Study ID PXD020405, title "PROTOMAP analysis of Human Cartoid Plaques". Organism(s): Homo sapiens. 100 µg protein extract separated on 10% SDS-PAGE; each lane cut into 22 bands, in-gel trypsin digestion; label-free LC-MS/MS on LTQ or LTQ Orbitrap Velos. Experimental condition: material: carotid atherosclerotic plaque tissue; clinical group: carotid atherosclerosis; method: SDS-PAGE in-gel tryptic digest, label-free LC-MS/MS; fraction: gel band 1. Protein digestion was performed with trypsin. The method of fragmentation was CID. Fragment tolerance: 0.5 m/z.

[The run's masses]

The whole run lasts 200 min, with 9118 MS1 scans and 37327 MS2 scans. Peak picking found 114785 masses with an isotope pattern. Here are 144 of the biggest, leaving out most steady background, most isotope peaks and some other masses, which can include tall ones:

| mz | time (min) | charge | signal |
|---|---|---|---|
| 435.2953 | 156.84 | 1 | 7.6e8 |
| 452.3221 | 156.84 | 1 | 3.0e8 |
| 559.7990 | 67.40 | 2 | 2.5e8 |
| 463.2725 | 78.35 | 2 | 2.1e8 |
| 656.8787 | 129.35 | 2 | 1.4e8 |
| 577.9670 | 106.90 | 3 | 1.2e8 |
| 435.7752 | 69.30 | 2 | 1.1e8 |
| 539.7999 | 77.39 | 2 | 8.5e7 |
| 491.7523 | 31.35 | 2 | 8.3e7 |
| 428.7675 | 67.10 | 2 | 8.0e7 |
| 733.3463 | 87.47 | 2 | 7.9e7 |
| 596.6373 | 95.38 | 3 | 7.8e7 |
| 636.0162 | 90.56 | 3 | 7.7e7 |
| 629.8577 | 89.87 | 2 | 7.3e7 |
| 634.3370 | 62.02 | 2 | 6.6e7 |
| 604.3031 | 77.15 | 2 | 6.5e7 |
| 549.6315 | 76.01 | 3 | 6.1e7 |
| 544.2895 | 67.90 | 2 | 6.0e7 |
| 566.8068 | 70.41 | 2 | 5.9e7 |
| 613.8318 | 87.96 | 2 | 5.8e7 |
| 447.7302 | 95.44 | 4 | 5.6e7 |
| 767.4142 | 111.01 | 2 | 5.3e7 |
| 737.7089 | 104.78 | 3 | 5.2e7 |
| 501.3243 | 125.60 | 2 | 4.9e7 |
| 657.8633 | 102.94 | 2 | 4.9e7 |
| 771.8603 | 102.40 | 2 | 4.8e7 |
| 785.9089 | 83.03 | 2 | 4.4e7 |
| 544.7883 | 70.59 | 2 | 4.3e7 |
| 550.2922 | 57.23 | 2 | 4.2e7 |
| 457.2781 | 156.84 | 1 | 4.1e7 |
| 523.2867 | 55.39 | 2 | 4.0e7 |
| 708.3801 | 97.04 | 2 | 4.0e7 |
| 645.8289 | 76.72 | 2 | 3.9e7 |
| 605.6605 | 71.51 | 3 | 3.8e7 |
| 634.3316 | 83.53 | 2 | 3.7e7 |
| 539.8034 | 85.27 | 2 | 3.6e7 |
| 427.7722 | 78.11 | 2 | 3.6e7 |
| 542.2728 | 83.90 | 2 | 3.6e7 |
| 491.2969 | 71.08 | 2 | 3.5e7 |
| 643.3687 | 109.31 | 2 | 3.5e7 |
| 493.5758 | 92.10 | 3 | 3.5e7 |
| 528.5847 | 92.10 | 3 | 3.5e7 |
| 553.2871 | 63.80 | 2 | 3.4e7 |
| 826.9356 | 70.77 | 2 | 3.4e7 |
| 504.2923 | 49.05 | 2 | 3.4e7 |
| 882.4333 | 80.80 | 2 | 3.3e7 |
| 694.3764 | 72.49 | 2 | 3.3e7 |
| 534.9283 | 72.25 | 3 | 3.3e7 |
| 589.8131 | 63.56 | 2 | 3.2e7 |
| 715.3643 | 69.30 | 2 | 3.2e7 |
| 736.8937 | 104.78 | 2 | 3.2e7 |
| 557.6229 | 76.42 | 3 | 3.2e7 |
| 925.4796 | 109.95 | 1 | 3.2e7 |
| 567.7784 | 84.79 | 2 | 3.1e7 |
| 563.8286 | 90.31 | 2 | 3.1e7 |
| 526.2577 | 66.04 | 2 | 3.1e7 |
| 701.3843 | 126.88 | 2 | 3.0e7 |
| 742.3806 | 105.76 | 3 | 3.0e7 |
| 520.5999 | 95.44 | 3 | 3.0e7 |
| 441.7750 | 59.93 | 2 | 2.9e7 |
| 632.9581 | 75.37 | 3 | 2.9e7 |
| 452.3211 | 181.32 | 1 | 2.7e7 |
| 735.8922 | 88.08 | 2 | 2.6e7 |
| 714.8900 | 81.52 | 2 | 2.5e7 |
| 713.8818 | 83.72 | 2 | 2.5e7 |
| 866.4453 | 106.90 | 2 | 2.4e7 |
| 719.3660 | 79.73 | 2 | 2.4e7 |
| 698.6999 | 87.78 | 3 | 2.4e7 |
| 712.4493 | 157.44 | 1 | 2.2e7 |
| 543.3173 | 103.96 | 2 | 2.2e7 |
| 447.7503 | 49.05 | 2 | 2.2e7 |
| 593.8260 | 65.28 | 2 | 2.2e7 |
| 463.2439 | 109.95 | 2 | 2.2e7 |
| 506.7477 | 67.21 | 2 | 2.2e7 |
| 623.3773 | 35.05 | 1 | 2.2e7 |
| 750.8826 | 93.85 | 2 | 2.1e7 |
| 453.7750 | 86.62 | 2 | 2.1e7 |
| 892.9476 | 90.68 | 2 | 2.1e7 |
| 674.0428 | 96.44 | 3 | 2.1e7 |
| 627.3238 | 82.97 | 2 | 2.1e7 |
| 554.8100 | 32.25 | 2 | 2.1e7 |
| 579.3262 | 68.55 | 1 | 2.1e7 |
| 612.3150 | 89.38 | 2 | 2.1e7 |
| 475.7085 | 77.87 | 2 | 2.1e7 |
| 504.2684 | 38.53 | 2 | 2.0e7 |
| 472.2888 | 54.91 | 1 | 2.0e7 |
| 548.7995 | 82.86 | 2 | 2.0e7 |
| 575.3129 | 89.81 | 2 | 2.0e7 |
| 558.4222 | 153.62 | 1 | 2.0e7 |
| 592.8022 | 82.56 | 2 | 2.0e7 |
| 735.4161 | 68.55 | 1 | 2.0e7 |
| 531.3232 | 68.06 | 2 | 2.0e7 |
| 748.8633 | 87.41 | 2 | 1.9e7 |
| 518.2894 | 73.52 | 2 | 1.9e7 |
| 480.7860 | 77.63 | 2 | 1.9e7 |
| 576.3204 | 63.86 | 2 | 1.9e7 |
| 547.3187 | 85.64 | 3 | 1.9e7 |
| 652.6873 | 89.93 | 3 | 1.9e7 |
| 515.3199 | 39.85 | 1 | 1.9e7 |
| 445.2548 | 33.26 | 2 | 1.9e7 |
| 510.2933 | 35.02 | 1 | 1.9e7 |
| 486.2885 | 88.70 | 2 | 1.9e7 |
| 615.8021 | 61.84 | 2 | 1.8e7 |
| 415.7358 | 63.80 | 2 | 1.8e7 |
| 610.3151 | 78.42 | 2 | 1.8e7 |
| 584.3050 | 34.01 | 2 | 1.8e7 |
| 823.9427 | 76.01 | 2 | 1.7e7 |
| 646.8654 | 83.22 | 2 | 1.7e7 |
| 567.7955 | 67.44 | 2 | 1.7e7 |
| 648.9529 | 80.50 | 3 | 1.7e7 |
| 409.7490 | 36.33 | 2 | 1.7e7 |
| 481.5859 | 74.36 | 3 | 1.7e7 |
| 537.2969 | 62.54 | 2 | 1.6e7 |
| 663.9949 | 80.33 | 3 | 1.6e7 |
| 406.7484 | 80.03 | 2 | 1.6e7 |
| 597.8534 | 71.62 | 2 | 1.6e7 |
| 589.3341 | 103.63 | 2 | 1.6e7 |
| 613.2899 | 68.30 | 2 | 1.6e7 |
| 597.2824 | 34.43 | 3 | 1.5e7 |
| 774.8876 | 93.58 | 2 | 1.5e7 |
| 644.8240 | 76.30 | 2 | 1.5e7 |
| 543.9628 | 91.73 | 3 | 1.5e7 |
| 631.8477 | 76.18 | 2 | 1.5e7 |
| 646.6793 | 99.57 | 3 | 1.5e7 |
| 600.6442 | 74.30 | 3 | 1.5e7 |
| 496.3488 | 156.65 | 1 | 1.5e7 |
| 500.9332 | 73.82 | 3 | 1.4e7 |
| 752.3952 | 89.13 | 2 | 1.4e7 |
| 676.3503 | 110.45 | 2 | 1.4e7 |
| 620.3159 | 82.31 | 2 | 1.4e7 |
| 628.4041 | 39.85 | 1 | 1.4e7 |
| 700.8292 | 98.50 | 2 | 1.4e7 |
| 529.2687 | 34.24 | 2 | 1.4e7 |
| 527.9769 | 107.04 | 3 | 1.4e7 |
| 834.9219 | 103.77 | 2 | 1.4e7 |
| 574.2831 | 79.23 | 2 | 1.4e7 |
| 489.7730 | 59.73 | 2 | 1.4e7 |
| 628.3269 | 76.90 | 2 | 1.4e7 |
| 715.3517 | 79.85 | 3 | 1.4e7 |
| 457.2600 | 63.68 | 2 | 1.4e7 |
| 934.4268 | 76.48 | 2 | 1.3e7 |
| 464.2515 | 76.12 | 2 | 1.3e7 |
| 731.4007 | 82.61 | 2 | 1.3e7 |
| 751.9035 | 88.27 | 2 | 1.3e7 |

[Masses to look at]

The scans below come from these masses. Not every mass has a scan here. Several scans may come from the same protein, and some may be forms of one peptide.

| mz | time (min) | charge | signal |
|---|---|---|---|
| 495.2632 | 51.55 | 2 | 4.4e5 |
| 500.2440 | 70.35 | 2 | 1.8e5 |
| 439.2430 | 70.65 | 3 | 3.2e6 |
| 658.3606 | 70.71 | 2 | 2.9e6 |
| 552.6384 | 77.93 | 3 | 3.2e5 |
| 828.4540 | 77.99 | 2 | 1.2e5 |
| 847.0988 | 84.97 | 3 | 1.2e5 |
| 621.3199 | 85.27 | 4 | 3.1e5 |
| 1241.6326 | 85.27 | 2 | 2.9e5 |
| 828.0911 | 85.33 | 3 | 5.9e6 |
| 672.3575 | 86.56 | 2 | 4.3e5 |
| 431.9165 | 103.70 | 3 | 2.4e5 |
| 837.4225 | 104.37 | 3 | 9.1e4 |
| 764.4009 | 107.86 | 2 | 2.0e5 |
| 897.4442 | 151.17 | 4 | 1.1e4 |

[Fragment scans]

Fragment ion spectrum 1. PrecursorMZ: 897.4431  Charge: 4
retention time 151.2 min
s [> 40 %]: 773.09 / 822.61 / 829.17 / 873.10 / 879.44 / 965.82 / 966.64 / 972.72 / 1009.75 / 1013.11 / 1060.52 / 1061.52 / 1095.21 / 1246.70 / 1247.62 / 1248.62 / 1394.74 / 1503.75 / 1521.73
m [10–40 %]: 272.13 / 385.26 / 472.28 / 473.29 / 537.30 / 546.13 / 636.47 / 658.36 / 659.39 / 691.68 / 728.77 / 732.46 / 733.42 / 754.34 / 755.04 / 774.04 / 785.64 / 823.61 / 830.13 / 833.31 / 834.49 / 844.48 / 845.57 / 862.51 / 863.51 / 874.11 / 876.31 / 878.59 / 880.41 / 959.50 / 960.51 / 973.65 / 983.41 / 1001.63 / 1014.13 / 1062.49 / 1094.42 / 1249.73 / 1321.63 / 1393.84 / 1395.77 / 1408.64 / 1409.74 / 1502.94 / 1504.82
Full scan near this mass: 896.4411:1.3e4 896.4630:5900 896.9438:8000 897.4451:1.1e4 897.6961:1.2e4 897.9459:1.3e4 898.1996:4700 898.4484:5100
Matched peaks: 272.13 a3; 537.30 y4; 636.47 y5; 773.09 y13²⁺; 785.64 b16²⁺; 822.61 y14²⁺; 829.17 b17²⁺; 873.10 y15²⁺; 965.82 y16²⁺; 972.72 b19²⁺; 983.41 b10-H2O; 1001.63 b10; 1009.75 y17²⁺; 1013.11 b20-H2O²⁺; 1061.52 b21-H2O²⁺; 1094.42 y19²⁺; 1393.84 b27-H2O²⁺
Assignment: LGELTVTDATPDSVGLSWTVPEGEFDSFVVQYK (prob. 90%)
Protein: Tenascin-X (TNXB, P22105)

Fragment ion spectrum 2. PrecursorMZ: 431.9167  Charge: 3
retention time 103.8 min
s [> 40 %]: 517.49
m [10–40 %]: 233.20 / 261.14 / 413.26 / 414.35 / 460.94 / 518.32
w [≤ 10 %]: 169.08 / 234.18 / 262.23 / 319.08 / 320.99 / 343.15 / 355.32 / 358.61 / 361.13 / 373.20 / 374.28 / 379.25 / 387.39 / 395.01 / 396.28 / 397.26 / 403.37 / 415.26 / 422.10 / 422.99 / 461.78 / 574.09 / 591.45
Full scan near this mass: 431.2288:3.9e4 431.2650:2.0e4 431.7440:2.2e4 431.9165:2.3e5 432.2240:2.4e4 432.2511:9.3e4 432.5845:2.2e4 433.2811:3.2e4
Matched peaks: 233.20 a2; 261.14 b2; 374.28 b3; 387.39 y7²⁺; 460.94 y8²⁺; 517.49 y9²⁺; 574.09 y10²⁺
Assignment: FLLFGLQN[+0.9840]GKR (prob. 95%)
Protein: Tenascin-X (TNXB, P22105)

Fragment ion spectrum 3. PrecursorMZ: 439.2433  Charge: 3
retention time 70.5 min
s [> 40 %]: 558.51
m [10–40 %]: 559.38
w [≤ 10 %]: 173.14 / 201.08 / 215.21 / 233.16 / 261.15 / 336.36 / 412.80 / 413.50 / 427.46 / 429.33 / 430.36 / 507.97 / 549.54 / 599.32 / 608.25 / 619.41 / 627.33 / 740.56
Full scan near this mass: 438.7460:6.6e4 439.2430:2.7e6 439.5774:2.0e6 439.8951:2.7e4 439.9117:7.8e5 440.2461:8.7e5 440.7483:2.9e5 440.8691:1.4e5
Matched peaks: 173.14 a2; 201.08 b2; 215.21 y4²⁺; 336.36 y6²⁺; 429.33 y4; 558.51 y10²⁺ or y5
Assignment: TVTVEDLEPGKK (prob. 99%)
Protein: Tenascin-X (TNXB, P22105)

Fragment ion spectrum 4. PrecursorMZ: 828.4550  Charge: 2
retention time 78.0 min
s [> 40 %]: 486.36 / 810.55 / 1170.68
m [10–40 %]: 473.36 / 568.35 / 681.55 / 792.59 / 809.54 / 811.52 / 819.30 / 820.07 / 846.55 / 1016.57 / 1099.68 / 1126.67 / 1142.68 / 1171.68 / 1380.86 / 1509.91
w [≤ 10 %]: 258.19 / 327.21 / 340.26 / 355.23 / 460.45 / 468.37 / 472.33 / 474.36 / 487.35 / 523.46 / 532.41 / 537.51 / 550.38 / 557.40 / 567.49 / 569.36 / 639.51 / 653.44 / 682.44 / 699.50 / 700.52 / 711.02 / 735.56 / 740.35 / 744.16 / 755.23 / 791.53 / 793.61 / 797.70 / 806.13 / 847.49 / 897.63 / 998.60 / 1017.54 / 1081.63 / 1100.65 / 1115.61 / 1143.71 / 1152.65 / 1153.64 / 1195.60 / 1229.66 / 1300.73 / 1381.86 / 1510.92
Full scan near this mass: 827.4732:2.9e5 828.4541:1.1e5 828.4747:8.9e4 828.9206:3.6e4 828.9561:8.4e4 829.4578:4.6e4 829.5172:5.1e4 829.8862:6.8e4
Matched peaks: 258.19 y2-H2O; 327.21 b3; 468.37 y4-H2O; 472.33 y9-H2O²⁺; 486.36 y4; 487.35 y4 13C; 537.51 b5; 557.40 y5; 792.59 b8-H2O; 810.55 b8; 811.52 b8 13C; 819.30 p-H2O²⁺; 846.55 y8; 847.49 y8 13C; 897.63 b9; 998.60 b10; 1081.63 b11-H2O; 1099.68 b11; 1100.65 b11 13C; 1142.68 a12; 1152.65 b12-H2O; 1170.68 b12; 1171.68 b12 13C; 1380.86 b14; 1381.86 b14 13C; 1509.91 b15; 1510.92 b15 13C
Assignment: RLGPISADSTTAPLEK (prob. 99%)
Protein: Tenascin-X (TNXB, P22105)

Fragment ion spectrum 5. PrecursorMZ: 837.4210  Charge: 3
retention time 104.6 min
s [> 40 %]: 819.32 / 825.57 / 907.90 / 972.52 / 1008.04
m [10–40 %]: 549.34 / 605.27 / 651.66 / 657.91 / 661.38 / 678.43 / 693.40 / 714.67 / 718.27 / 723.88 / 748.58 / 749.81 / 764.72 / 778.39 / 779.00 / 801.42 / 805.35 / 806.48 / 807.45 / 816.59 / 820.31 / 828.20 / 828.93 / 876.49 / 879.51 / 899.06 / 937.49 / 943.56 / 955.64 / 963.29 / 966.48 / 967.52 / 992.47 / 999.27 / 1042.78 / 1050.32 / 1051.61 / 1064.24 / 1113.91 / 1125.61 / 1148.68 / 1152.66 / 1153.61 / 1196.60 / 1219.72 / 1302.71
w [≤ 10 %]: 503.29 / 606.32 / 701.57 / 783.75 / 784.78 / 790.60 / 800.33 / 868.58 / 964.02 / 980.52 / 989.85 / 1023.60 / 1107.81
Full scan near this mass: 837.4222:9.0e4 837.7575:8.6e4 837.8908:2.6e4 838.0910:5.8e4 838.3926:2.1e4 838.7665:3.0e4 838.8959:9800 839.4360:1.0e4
Matched peaks: 549.34 b6-H2O; 657.91 y12²⁺; 678.43 b7-H2O; 693.40 y13²⁺; 749.81 y14²⁺; 778.39 y15²⁺; 828.93 y16²⁺; 879.51 y17²⁺; 907.90 y18²⁺; 937.49 b10-H2O; 955.64 b10; 972.52 y19²⁺; 1008.04 y20²⁺; 1051.61 y21²⁺; 1125.61 b12; 1196.60 b13
Assignment: [+27.9949]-LGPLSAEGTTGLAPAGQTSEESRPR (prob. 35%)
Protein: Tenascin-X (TNXB, P22105) (or a close relative), if the peptide is right

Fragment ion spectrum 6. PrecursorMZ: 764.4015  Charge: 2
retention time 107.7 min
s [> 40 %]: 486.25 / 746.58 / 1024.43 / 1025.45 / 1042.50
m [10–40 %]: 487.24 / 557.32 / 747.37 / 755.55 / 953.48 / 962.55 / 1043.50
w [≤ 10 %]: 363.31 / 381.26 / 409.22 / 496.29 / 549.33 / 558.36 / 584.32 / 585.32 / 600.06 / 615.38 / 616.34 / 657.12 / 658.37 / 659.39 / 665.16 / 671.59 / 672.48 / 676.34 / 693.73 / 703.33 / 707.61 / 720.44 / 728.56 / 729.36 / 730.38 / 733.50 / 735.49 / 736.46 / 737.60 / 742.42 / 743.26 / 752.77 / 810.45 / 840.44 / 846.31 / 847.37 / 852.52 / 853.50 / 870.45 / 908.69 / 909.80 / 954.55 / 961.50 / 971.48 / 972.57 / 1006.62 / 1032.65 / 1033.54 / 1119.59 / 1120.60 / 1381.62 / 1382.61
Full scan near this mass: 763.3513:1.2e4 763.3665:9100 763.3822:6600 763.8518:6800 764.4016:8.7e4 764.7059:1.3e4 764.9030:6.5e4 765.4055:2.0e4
Relative to scan 4, the neutral mass is about 128.11 Da lighter. The peaks in common include scan 4's y4 and y5. Moved by the same mass: scan 4's b5 to 409.22 (b4 here), b10 to 870.45 (b9 here), b11 to 971.48 (b10 here), b12 to 1042.50 (b11 here), b15 to 1381.62 (b14 here).
Matched peaks: 381.26 a4; 409.22 b4; 486.25 y4; 487.24 y4 13C; 496.29 b5; 549.33 b6-H2O; 557.32 y5; 558.36 y5 13C; 658.37 y6; 742.42 y7-NH3; 755.55 p-H2O²⁺; 852.52 b9-H2O; 853.50 b9-H2O 13C; 870.45 b9; 953.48 b10-H2O; 954.55 b10-H2O 13C; 961.50 y9; 971.48 b10; 1024.43 b11-H2O; 1032.65 y10; 1033.54 y10 13C; 1042.50 b11; 1043.50 b11 13C; 1119.59 y11; 1381.62 b14
Assignment: [+27.9949]-LGPISADSTTAPLEK (prob. 90%)
Protein: Tenascin-X (TNXB, P22105)

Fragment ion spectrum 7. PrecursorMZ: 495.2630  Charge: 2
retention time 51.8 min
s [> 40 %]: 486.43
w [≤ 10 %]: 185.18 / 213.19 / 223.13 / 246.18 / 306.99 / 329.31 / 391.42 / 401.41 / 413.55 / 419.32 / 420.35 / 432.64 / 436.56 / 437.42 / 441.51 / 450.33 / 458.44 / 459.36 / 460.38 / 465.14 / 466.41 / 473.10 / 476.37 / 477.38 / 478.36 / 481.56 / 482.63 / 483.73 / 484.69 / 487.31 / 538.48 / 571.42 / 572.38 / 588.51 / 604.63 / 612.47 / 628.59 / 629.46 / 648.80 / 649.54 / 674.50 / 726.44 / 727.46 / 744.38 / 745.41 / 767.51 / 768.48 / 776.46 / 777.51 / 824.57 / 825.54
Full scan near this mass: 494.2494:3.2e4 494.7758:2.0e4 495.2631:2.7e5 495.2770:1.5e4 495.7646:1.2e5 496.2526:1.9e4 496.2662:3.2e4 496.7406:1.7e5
Matched peaks: 246.18 y2; 419.32 b4; 420.35 b4 13C; 486.43 p-H2O²⁺; 571.42 y5; 572.38 y5 13C; 726.44 b7-H2O; 744.38 b7; 745.41 b7 13C; 767.51 y7; 768.48 y7 13C; 824.57 y8; 825.54 y8 13C
Assignment: [+27.9949]-HGPVPVEAR (prob. 85%)
Protein: Tenascin-X (TNXB, P22105)

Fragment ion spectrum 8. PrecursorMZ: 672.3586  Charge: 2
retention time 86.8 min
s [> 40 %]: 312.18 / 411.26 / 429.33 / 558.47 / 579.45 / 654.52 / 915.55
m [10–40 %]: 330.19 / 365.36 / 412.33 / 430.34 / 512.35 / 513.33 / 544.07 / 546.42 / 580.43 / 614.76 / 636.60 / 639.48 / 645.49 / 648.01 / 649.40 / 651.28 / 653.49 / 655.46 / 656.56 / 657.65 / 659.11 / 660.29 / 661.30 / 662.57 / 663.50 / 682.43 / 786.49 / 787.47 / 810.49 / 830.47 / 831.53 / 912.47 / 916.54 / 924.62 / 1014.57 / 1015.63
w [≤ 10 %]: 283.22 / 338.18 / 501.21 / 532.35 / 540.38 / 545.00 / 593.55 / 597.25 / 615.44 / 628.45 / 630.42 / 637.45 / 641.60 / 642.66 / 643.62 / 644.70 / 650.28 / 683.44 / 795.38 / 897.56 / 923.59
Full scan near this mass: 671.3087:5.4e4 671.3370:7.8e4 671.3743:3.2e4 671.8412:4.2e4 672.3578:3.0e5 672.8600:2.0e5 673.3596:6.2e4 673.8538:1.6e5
Matched peaks: 312.18 b3-H2O; 330.19 b3; 411.26 b4-H2O or y4-H2O; 429.33 y4 or b4; 540.38 b5-H2O or y5-H2O; 786.49 y7; 787.47 y7 13C; 897.56 y8-H2O or b8-H2O; 915.55 y8; 916.54 y8 13C; 1014.57 y9; 1015.63 y9 13C
Assignment: [+27.9949]-TVTVEDLEPGKK (prob. 40%)
Protein: Tenascin-X (TNXB, P22105), if the peptide is right

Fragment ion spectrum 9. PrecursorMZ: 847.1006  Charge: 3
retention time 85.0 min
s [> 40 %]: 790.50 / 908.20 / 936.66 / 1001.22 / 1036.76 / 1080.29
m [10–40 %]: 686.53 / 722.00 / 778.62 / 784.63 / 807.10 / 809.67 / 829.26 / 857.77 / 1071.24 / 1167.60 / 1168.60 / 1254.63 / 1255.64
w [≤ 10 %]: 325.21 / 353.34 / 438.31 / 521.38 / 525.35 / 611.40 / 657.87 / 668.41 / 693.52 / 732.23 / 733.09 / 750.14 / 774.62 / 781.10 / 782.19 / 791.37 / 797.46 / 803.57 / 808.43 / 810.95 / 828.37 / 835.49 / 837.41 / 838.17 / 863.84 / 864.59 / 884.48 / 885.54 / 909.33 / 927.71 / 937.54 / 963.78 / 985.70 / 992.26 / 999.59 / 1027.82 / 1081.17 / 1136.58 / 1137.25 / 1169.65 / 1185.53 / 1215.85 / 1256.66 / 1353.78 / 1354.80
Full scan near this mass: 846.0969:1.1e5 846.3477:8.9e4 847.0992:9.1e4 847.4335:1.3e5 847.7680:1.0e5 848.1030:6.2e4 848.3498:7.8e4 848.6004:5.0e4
Matched peaks: 521.38 b6-H2O; 668.41 b7; 686.53 y12²⁺; 722.00 y13²⁺; 778.62 y14²⁺; 784.63 y23-H2O³⁺; 790.50 y23³⁺; 807.10 y15²⁺; 808.43 b9-H2O; 809.67 y24³⁺; 857.77 y16²⁺; 908.20 y17²⁺; 936.66 y18²⁺; 992.26 y19-H2O²⁺; 1001.22 y19²⁺; 1036.76 y20²⁺; 1071.24 y21-H2O²⁺; 1080.29 y21²⁺; 1136.58 y22²⁺
Assignment: LGPLSAEGTTGLAPAGQTSEE[+57.0215]SRPR (prob. 35%); or LGPLSAEGTTGLAPAGQTSE[+57.0215]ESRPR (prob. 35%)
These differ only in where the modification sits.
Protein: Tenascin-X (TNXB, P22105) (or a close relative), if the peptide is right

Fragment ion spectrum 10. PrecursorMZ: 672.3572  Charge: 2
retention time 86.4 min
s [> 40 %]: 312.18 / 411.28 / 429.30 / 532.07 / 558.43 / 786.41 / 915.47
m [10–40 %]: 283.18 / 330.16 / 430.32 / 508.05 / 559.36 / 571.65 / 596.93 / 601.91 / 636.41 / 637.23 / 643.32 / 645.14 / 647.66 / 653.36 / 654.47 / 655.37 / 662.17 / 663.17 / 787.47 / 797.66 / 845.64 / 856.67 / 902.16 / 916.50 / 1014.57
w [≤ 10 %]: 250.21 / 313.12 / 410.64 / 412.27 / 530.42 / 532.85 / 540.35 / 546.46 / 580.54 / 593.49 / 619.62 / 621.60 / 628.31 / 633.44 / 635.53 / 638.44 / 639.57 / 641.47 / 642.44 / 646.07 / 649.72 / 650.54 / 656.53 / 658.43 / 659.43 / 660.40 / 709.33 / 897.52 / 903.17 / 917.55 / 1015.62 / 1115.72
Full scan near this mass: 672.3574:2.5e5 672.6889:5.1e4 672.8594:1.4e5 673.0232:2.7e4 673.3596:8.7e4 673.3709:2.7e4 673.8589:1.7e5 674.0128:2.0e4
Matched peaks: 312.18 b3-H2O; 330.16 b3; 411.28 b4-H2O or y4-H2O; 429.30 y4 or b4; 508.05 y9²⁺; 530.42 a5; 558.43 y5 or y10²⁺; 786.41 y7; 787.47 y7 13C; 897.52 y8-H2O or b8-H2O; 915.47 y8; 916.50 y8 13C; 1014.57 y9; 1015.62 y9 13C; 1115.72 y10
Assignment: [+27.9949]-TVTVEDLEPGKK (prob. 85%)
Protein: Tenascin-X (TNXB, P22105)

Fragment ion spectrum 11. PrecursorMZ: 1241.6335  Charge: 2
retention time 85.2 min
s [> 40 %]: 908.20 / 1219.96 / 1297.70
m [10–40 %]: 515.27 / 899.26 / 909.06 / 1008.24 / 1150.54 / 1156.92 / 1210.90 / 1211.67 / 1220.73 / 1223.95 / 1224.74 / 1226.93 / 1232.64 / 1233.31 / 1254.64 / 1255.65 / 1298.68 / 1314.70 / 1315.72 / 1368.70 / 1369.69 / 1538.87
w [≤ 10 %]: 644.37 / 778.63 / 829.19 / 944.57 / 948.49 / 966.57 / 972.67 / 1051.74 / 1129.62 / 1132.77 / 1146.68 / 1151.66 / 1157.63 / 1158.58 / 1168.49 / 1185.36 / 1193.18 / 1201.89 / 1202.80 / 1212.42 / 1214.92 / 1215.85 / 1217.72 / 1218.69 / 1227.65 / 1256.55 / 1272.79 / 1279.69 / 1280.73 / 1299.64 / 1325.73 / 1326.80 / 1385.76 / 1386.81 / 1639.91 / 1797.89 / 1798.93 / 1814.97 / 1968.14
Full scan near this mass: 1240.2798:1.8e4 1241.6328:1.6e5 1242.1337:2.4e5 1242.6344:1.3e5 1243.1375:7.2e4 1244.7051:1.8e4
Matched peaks: 515.27 y4; 644.37 y5; 778.63 y15²⁺; 829.19 y16²⁺; 908.20 y18²⁺; 944.57 y8-NH3; 966.57 b11-H2O; 972.67 y19²⁺; 1008.24 y20²⁺; 1051.74 y21²⁺; 1129.62 y10-NH3; 1146.68 y10; 1150.54 b13-H2O; 1151.66 b13-H2O 13C; 1156.92 y23²⁺; 1168.49 b13; 1185.36 y24²⁺; 1217.72 y11; 1218.69 y11 13C; 1232.64 p-H2O²⁺; 1297.70 y12-NH3; 1298.68 y12-NH3 13C; 1314.70 y12; 1315.72 y12 13C; 1368.70 y13-NH3; 1369.69 y13-NH3 13C; 1385.76 y13; 1386.81 y13 13C; 1538.87 y15-NH3; 1639.91 y16-NH3; 1797.89 y18-NH3; 1798.93 y18-NH3 13C; 1814.97 y18; 1968.14 b21
Assignment: LGPLSAEGTTGLAPAGQTSEESRPR (prob. 99%)
Protein: Tenascin-X (TNXB, P22105) (or a close relative)

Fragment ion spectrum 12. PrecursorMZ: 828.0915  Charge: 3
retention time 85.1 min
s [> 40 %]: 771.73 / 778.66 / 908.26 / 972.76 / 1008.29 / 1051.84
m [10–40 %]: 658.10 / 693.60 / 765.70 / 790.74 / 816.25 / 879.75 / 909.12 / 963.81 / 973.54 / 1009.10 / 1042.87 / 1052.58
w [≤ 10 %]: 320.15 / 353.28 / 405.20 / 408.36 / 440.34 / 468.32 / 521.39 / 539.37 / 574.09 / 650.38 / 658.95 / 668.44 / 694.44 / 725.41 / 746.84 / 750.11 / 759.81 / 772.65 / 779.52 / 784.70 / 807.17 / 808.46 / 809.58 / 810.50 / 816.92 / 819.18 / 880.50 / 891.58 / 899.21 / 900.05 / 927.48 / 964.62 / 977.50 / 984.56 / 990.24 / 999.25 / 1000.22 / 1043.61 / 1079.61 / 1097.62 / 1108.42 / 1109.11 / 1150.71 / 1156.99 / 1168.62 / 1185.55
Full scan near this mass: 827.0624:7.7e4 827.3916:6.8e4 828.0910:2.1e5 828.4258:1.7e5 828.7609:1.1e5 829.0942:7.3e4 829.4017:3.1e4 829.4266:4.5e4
The same neutral mass as scan 11, at another charge and at about the same time. Recurring here: that scan's b13, y15²⁺, y18²⁺, y19²⁺, y20²⁺ and y21²⁺.
Matched peaks: 353.28 a4; 468.32 b5; 521.39 b6-H2O; 539.37 b6; 650.38 b7-H2O; 658.10 y12²⁺; 668.44 b7; 693.60 y13²⁺; 750.11 y14²⁺; 771.73 y23³⁺; 778.66 y15²⁺; 790.74 y24³⁺; 808.46 b9-H2O; 879.75 y17²⁺; 899.21 y18-H2O²⁺; 908.26 y18²⁺; 927.48 b10; 963.81 y19-H2O²⁺ or y19-NH3²⁺; 972.76 y19²⁺; 999.25 y20-H2O²⁺; 1008.29 y20²⁺; 1042.87 y21-H2O²⁺ or y21-NH3²⁺; 1051.84 y21²⁺; 1097.62 b12; 1168.62 b13
Assignment: LGPLSAEGTTGLAPAGQTSEESRPR (prob. 99%)
Protein: Tenascin-X (TNXB, P22105) (or a close relative)

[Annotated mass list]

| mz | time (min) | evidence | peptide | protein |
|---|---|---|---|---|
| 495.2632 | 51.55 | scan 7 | [+27.9949]-HGPVPVEAR | TNXB |
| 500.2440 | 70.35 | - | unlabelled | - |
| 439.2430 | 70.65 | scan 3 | TVTVEDLEPGKK | TNXB |
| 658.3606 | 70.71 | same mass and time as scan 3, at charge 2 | TVTVEDLEPGKK | TNXB |
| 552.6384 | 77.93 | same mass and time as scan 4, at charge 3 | RLGPISADSTTAPLEK | TNXB |
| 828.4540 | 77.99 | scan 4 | RLGPISADSTTAPLEK | TNXB |
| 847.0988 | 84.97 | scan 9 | LGPLSAEGTTGLAPAGQTSEE[+57.0215]SRPR (only a guess) | TNXB (or a close relative), if the peptide is right |
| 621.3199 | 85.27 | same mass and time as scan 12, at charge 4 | LGPLSAEGTTGLAPAGQTSEESRPR | TNXB (or a close relative) |
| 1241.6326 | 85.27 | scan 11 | LGPLSAEGTTGLAPAGQTSEESRPR | TNXB (or a close relative) |
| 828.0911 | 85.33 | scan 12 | LGPLSAEGTTGLAPAGQTSEESRPR | TNXB (or a close relative) |
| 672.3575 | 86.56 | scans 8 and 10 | [+27.9949]-TVTVEDLEPGKK | TNXB |
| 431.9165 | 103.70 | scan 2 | FLLFGLQN[+0.9840]GKR | TNXB |
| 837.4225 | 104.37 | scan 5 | [+27.9949]-LGPLSAEGTTGLAPAGQTSEESRPR (only a guess) | TNXB (or a close relative), if the peptide is right |
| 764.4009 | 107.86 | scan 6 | [+27.9949]-LGPISADSTTAPLEK | TNXB |
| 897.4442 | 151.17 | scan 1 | LGELTVTDATPDSVGLSWTVPEGEFDSFVVQYK | TNXB |

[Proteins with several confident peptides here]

- Scans 1, 2, 3, 4, 6, 7, 10, 11 and 12: 7 peptides of Tenascin-X (TNXB, P22105). These scans cover residues 3328-3347, 3358-3390, 3431-3446, 3501-3512 and 3633-3657 of its 4244 residues. 1 of the peptides could also come from a close relative. Scans 5, 8 and 9 may belong here too.